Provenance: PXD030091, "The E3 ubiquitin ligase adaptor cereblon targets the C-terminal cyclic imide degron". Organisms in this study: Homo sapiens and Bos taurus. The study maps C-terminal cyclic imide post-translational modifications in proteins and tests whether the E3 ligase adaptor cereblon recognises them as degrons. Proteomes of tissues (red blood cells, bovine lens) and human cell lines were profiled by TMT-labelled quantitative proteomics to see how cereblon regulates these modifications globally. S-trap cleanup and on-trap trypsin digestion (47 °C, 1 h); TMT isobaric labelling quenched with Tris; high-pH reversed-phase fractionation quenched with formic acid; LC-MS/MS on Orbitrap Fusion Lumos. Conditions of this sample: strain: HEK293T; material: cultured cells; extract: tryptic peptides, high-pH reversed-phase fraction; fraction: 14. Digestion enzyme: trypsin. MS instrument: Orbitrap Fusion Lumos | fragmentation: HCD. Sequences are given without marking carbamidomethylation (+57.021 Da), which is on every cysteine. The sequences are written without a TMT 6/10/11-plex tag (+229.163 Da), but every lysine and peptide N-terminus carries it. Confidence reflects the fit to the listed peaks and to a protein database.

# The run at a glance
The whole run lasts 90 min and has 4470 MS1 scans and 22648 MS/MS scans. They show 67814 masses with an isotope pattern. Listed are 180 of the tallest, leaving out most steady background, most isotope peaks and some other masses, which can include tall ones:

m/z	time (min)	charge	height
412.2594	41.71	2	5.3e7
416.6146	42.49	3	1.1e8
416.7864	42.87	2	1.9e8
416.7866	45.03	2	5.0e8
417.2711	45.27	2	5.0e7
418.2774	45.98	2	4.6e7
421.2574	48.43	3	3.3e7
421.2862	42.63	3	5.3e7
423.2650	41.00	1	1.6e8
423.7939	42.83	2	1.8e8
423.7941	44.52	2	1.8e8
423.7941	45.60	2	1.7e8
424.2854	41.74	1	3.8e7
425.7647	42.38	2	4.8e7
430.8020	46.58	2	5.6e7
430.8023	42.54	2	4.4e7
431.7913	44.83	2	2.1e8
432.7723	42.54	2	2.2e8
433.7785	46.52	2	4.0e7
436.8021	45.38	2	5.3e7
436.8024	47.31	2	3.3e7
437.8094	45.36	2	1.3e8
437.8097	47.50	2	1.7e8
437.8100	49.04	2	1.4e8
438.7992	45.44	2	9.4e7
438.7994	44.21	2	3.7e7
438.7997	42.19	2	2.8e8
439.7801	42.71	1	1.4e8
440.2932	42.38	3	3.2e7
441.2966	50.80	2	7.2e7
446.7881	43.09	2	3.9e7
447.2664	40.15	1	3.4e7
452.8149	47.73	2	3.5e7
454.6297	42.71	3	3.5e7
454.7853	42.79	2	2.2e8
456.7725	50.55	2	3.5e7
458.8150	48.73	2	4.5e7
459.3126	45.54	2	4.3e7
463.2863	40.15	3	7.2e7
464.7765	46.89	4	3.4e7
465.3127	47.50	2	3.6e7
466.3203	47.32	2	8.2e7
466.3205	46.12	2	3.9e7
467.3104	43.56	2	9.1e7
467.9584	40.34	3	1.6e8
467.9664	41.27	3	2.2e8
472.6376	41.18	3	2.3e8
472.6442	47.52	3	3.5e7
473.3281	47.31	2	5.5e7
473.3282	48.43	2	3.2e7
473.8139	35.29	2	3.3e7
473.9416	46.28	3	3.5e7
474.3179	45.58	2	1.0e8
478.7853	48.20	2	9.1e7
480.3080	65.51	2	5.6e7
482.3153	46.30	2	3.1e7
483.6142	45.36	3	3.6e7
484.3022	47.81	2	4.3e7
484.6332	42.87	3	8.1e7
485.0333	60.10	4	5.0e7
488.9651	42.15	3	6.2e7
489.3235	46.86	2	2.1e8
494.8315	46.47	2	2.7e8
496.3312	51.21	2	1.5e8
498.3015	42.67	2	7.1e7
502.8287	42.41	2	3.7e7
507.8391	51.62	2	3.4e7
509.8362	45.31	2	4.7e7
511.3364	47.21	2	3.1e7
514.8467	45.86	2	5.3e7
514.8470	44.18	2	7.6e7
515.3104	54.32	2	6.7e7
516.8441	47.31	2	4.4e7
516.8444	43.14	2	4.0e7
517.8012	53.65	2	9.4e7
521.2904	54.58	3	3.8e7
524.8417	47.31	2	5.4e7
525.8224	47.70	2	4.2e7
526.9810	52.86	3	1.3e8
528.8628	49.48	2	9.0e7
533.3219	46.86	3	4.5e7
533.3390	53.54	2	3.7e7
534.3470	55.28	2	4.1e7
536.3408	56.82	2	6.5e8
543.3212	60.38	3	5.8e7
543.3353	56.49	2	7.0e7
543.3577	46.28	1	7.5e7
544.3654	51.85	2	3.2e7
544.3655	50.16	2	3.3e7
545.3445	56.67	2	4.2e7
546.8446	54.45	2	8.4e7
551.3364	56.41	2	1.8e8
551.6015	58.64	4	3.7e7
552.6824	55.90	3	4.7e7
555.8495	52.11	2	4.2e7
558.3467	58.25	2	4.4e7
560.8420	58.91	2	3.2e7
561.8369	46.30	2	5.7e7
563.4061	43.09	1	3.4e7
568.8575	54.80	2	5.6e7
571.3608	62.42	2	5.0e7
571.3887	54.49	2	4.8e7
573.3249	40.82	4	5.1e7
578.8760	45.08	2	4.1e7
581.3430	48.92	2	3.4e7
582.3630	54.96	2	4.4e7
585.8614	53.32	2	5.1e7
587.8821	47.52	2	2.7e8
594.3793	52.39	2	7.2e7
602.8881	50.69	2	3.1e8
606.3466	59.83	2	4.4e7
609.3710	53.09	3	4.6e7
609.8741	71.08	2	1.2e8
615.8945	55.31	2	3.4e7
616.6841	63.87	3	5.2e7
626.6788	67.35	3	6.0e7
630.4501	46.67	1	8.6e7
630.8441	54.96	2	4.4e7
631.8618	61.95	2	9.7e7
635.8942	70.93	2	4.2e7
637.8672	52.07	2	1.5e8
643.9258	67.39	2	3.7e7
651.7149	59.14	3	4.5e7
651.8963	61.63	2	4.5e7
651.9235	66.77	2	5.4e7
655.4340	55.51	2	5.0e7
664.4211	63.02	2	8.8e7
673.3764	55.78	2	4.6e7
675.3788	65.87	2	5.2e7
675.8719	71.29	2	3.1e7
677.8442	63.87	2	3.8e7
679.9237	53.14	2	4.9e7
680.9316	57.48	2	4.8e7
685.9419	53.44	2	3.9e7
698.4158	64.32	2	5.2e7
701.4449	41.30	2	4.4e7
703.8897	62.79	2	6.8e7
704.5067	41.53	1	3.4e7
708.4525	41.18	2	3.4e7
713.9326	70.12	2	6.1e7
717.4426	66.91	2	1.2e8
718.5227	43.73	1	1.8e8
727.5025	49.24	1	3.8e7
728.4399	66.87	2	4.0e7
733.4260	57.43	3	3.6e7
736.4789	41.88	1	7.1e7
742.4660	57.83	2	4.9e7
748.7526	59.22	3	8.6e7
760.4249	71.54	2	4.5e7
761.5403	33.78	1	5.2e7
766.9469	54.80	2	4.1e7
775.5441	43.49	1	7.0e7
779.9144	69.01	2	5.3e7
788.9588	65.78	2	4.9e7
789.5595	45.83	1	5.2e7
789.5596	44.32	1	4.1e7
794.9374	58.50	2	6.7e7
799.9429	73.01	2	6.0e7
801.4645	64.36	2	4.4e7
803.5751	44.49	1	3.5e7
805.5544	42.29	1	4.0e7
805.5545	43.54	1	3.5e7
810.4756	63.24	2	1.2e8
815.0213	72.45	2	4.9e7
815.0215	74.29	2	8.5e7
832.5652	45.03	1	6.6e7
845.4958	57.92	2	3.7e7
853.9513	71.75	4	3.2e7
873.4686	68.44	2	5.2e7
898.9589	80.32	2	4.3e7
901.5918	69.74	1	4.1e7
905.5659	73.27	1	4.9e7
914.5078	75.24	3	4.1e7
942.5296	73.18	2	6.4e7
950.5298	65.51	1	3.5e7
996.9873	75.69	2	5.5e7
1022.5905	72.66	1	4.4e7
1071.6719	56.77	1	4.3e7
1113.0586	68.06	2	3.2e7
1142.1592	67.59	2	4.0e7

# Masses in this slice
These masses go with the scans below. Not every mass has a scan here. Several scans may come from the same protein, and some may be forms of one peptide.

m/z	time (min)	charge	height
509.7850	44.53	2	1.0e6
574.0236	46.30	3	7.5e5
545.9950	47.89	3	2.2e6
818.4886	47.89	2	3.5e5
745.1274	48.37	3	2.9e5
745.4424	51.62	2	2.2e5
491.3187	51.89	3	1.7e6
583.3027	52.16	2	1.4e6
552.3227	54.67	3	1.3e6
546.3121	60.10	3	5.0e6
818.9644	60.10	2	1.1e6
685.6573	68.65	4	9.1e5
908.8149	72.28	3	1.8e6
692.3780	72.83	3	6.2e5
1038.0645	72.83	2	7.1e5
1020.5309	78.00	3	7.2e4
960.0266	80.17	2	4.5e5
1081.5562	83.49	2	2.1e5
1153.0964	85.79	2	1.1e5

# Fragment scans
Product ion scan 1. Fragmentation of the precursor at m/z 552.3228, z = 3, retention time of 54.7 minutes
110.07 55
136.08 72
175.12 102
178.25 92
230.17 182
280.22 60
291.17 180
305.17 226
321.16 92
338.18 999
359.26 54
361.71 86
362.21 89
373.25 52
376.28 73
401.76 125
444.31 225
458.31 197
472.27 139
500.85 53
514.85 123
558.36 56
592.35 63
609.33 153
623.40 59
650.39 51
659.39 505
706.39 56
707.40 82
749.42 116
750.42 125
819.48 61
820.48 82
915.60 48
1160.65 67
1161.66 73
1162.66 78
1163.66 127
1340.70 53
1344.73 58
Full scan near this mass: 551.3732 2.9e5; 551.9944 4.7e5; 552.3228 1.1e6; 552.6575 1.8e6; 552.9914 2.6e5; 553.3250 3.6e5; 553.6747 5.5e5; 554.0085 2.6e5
Rank 1: KGTGLLSSDYR
Conf.: confident, 99%
Source protein: Zinc finger CCCH-type antiviral protein 1 (ZC3HAV1, Q7Z2W4)
Identified fragments: 175.12 = y_1+, 338.18 = y_2+, 373.25 = b_3++, 401.76 = b_4++, 915.60 = b_5+, 458.31 = b_5++, 514.85 = b_6++, 558.36 = b_7++, 659.39 = b_9++, 321.16 = y_2-NH3+, 650.39 = b_9-H2O++, 136.08 = immonium Y, 230.17 = intact tag

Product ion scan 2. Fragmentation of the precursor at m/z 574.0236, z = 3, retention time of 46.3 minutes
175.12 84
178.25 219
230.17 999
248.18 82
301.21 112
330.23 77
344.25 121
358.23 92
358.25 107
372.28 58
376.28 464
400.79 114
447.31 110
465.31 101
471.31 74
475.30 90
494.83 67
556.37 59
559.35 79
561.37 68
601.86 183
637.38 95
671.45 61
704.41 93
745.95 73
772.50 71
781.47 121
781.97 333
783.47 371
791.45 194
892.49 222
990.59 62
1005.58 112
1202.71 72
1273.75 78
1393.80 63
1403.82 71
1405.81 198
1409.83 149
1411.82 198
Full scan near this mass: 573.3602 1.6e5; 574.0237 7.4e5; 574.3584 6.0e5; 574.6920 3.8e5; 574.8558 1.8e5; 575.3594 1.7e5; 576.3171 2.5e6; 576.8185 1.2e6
Rank 1: QKLTSEGAAK
Conf.: confident, 99%
Source protein: Centromere protein V (CENPV, Q7Z7K6)
Identified fragments: 376.28 = y_1+, 447.31 = y_2+, 704.41 = y_5+, 791.45 = y_6+, 892.49 = y_7+, 1005.58 = y_8+, 358.23 = b_1+, 358.25 = b_2++, 465.31 = b_4++, 1202.71 = b_7+, 601.86 = b_7++, 1273.75 = b_8+, 637.38 = b_8++, 330.23 = a_1+, 230.17 = intact tag

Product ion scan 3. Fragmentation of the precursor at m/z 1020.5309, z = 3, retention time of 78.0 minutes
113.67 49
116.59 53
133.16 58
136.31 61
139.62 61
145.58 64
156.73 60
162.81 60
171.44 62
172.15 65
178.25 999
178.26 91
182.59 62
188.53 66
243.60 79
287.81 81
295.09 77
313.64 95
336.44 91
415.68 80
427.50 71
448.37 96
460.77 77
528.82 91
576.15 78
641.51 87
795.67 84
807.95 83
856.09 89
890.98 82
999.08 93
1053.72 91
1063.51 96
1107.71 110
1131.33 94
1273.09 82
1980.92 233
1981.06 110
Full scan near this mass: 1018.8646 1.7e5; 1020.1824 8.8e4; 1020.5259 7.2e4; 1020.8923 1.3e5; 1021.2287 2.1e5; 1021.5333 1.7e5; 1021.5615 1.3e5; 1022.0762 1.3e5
Rank 1: not identified

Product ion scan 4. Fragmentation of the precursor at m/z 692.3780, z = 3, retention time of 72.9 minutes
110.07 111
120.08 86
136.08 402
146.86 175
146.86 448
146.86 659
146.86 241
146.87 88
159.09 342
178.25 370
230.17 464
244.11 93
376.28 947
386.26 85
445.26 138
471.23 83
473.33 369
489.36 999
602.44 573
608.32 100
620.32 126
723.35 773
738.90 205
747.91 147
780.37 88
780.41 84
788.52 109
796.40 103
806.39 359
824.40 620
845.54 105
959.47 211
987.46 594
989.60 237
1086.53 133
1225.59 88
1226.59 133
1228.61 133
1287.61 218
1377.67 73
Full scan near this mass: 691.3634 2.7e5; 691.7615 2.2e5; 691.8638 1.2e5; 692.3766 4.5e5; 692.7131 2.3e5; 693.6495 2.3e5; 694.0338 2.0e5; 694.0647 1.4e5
Rank 1: GGTYDTYVGSGWLIK
Conf.: confident, 99%
Source protein: Peptidyl-prolyl cis-trans isomerase FKBP10 (FKBP10, Q96AY3)
Identified fragments: 376.28 = y_1+, 489.36 = y_2+, 602.44 = y_3+, 788.52 = y_4+, 845.54 = y_5+, 989.60 = y_7+, 445.26 = b_3+, 608.32 = b_4+, 723.35 = b_5+, 824.40 = b_6+, 987.46 = b_7+, 1086.53 = b_8+, 1287.61 = b_11+, 806.39 = b_6-H2O+, 796.40 = a_6+, 959.47 = a_7+, 244.11 = internal-GW, 136.08 = immonium Y, 159.09 = immonium W, 230.17 = intact tag

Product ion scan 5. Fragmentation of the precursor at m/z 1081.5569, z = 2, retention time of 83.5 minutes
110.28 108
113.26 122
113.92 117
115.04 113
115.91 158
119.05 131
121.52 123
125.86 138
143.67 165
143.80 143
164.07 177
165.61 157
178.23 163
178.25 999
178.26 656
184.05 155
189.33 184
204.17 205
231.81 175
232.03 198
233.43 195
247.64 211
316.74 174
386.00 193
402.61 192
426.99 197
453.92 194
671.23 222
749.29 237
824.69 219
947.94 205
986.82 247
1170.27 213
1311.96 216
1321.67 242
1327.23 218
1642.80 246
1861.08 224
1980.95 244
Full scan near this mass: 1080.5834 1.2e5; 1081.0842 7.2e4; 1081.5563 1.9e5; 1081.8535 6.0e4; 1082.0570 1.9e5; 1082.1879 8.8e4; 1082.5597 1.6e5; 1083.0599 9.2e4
Rank 1: unidentified

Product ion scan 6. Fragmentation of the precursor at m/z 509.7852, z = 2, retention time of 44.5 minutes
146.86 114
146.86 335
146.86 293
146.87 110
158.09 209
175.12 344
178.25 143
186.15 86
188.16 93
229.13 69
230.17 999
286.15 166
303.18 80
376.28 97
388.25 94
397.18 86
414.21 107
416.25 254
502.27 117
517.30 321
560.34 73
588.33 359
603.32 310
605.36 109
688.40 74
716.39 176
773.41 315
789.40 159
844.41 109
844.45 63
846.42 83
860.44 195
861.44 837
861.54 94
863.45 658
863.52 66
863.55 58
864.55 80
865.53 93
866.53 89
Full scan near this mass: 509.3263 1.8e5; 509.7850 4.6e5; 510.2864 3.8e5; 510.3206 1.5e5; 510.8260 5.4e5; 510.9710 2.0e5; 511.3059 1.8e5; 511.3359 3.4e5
Rank 1: WTAQGAR
Conf.: probable, 90%
Identified fragments: 175.12 = y_1+, 303.18 = y_3+, 502.27 = y_5+, 603.32 = y_6+, 416.25 = b_1+, 517.30 = b_2+, 588.33 = b_3+, 716.39 = b_4+, 773.41 = b_5+, 844.45 = b_6+, 158.09 = y_1-NH3+, 229.13 = y_2-NH3+, 286.15 = y_3-NH3+, 414.21 = y_4-NH3+, 388.25 = a_1+, 560.34 = a_3+, 688.40 = a_4+, 230.17 = intact tag

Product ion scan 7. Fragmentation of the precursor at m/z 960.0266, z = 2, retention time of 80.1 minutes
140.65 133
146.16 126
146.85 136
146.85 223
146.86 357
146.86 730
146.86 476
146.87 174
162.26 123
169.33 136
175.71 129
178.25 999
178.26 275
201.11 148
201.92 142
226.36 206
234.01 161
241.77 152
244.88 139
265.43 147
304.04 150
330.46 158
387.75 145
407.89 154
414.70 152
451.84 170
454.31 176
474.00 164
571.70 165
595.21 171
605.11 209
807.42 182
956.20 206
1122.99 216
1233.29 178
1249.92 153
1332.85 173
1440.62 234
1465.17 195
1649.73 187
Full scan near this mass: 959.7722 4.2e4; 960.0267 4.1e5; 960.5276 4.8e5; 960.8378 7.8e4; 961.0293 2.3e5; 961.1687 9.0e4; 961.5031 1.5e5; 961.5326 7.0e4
Rank 1: unidentified

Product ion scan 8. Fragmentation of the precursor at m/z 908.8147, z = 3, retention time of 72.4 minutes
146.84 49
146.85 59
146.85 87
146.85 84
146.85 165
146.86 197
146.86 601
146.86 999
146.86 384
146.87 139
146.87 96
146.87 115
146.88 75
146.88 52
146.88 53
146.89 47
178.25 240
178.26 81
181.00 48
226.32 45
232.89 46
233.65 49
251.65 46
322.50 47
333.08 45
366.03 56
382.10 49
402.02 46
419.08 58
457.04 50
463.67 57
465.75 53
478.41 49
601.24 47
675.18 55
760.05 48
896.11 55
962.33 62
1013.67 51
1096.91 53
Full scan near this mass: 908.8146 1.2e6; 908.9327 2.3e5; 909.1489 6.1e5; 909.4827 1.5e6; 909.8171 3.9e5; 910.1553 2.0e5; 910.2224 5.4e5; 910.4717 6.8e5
Rank 1: no confident match

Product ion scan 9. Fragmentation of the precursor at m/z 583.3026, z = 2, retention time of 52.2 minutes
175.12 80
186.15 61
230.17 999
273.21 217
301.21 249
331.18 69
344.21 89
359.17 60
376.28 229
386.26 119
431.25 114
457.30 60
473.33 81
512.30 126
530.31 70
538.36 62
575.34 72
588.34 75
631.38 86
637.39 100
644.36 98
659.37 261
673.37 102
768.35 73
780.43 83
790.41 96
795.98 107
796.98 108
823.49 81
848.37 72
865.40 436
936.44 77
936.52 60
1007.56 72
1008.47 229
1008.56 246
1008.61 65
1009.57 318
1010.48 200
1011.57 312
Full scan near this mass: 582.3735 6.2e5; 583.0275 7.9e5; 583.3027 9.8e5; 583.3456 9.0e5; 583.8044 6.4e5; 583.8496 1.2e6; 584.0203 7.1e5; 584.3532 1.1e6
Rank 1: APGGFMSNR
Conf.: probable, 95%
Source protein: N-terminal kinase-like protein (SCYL1, Q96KG9)
Identified fragments: 175.12 = y_1+, 768.35 = y_7+, 865.40 = y_8+, 301.21 = b_1+, 512.30 = b_4+, 659.37 = b_5+, 790.41 = b_6+, 359.17 = y_3-NH3+, 848.37 = y_8-NH3+, 273.21 = a_1+, 631.38 = a_5+, 230.17 = intact tag

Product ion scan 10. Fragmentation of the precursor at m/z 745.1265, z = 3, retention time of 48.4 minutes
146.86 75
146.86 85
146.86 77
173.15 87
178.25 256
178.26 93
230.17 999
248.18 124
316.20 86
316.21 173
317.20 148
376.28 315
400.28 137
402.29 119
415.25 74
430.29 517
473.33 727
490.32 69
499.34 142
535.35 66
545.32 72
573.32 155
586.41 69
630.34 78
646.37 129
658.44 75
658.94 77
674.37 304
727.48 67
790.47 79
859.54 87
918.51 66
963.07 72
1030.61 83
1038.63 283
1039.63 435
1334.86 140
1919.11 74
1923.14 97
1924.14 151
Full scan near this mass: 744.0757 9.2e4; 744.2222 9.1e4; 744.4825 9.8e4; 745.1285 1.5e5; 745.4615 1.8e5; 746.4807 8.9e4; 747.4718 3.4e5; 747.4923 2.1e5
Rank 1: SKGQVKEEGINK
Conf.: probable, 90%
Source protein: Poly [ADP-ribose] polymerase 1 (PARP1, P09874)
Identified fragments: 376.28 = y_1+, 490.32 = y_2+, 918.51 = y_6+, 317.20 = b_1+, 859.54 = b_4+, 658.44 = b_6++, 230.17 = intact tag, 658.94 = b_6++ isotope

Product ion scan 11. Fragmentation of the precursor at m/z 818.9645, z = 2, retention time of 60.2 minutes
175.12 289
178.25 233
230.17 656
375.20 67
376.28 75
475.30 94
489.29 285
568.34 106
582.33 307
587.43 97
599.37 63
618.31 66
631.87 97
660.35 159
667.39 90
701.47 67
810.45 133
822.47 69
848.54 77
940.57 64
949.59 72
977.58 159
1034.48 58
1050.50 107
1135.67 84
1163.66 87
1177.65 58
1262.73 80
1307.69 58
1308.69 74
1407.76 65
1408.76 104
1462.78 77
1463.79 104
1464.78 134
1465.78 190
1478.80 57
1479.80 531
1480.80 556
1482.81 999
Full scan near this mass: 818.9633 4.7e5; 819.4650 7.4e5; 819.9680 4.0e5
Rank 1: KNFEWVAER
Conf.: confident, 99%
Source protein: Bifunctional phosphoribosylaminoimidazole carboxylase/phosphoribosylaminoimidazole succinocarboxamide synthetase (PAICS, P22234)
Identified fragments: 175.12 = y_1+, 375.20 = y_3+, 660.35 = y_5+, 1050.50 = y_8+, 587.43 = b_1+, 701.47 = b_2+, 848.54 = b_3+, 977.58 = b_4+, 489.29 = b_4++, 1163.66 = b_5+, 582.33 = b_5++, 1262.73 = b_6+, 631.87 = b_6++, 667.39 = b_7++, 949.59 = a_4+, 1135.67 = a_5+, 810.45 = precursor-NH3++, 230.17 = intact tag

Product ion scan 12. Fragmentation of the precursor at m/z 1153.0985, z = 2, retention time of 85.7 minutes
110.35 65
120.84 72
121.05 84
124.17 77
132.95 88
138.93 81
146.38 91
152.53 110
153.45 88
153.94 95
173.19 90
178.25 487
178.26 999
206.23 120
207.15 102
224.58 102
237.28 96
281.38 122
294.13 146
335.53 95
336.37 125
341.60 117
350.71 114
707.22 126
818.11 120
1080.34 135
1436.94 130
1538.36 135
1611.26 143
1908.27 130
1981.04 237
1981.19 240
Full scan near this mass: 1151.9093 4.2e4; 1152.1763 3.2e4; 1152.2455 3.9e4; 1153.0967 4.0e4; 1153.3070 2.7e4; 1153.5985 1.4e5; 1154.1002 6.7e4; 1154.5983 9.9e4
Rank 1: no reliable match

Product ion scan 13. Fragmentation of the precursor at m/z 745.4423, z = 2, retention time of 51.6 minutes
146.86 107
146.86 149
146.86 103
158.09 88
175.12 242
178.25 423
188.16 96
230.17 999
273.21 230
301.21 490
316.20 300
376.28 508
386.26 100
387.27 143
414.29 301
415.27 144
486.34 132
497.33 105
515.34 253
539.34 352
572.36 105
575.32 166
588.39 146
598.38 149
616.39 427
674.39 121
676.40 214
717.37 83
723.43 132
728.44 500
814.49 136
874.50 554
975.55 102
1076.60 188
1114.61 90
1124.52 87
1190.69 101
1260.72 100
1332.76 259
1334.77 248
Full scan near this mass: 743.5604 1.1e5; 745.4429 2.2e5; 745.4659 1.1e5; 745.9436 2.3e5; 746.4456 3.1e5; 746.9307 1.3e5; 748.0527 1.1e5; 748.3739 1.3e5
Rank 1: ALTTPTHYK
Conf.: confident, 99%
Source protein: Nuclear pore complex protein Nup98-Nup96 (NUP98, P52948)
Identified fragments: 376.28 = y_1+, 539.34 = y_2+, 676.40 = y_3+, 874.50 = y_5+, 975.55 = y_6+, 1076.60 = y_7+, 301.21 = b_1+, 414.29 = b_2+, 515.34 = b_3+, 616.39 = b_4+, 814.49 = b_6+, 1114.61 = b_8+, 497.33 = b_3-H2O+, 598.38 = b_4-H2O+, 273.21 = a_1+, 588.39 = a_4+, 230.17 = intact tag

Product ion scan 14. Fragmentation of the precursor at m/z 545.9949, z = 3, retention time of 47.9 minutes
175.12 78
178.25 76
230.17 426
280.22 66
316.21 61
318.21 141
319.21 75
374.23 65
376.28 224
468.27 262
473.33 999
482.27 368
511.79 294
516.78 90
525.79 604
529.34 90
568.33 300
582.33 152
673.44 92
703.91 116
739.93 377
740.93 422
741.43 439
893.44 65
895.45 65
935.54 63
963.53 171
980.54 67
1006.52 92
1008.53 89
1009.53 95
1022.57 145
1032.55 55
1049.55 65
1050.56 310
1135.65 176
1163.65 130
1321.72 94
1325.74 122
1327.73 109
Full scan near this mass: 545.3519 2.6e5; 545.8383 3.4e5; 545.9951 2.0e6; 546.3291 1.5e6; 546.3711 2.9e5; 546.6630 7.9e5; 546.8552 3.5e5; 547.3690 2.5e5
Rank 1: KCSESIPK
Conf.: confident, 99%
Source protein: Poly [ADP-ribose] polymerase 1 (PARP1, P09874)
Identified fragments: 376.28 = y_1+, 473.33 = y_2+, 673.44 = y_4+, 1049.55 = y_7+, 374.23 = b_2++, 963.53 = b_4+, 482.27 = b_4++, 1050.56 = b_5+, 525.79 = b_5++, 1163.65 = b_6+, 582.33 = b_6++, 1032.55 = b_5-H2O+, 516.78 = b_5-H2O++, 935.54 = a_4+, 1022.57 = a_5+, 1135.65 = a_6+, 230.17 = intact tag

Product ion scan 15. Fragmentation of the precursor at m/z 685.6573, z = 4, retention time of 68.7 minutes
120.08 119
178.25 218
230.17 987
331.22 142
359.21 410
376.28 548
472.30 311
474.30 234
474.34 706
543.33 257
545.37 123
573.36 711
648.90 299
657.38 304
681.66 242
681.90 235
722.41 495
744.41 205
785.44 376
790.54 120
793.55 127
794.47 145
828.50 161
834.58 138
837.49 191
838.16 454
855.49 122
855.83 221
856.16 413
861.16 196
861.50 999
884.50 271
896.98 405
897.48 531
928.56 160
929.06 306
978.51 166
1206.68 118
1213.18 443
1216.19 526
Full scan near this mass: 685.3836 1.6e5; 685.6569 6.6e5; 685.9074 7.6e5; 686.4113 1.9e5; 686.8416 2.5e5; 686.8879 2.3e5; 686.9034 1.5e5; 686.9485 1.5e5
Rank 1: ELANQVSKDFSDITKK
Conf.: confident, 99%
Source protein: Nucleolar RNA helicase 2 (DDX21, Q9NR30)
Identified fragments: 376.28 = y_1+, 834.58 = y_3+, 474.34 = y_4++, 648.90 = y_7++, 928.56 = y_10++, 794.47 = y_15+++, 359.21 = b_1+, 472.30 = b_2+, 543.33 = b_3+, 657.38 = b_4+, 785.44 = b_5+, 884.50 = b_6+, 722.41 = b_9++, 896.98 = b_12++, 331.22 = a_1+, 120.08 = immonium F, 230.17 = intact tag, 897.48 = b_12++ isotope, 929.06 = y_10++ isotope

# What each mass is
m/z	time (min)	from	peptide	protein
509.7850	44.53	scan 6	WTAQGAR	-
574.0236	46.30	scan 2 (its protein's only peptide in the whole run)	QKLTSEGAAK	CENPV (rests on one peptide)
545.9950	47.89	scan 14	KCSESIPK	PARP1
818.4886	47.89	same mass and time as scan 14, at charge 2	KCSESIPK	PARP1
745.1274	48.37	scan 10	SKGQVKEEGINK	PARP1
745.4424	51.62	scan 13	ALTTPTHYK	NUP98
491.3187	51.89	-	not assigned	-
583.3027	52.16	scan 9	APGGFMSNR	SCYL1
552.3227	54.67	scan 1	KGTGLLSSDYR	ZC3HAV1
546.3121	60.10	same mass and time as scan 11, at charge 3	KNFEWVAER	PAICS
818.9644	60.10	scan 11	KNFEWVAER	PAICS
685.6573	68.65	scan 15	ELANQVSKDFSDITKK	DDX21
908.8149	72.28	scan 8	not assigned	-
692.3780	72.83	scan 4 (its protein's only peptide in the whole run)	GGTYDTYVGSGWLIK	FKBP10 (rests on one peptide)
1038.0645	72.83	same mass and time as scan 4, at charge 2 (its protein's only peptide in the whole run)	GGTYDTYVGSGWLIK	FKBP10 (rests on one peptide)
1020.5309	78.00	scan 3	not assigned	-
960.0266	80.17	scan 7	not assigned	-
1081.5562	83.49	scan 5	not assigned	-
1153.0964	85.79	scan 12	not assigned	-

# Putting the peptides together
- Scans 10 and 14: 2 peptides of Poly [ADP-ribose] polymerase 1 (PARP1, P09874). These scans cover residues 23-30 and 507-518 of its 1014 residues.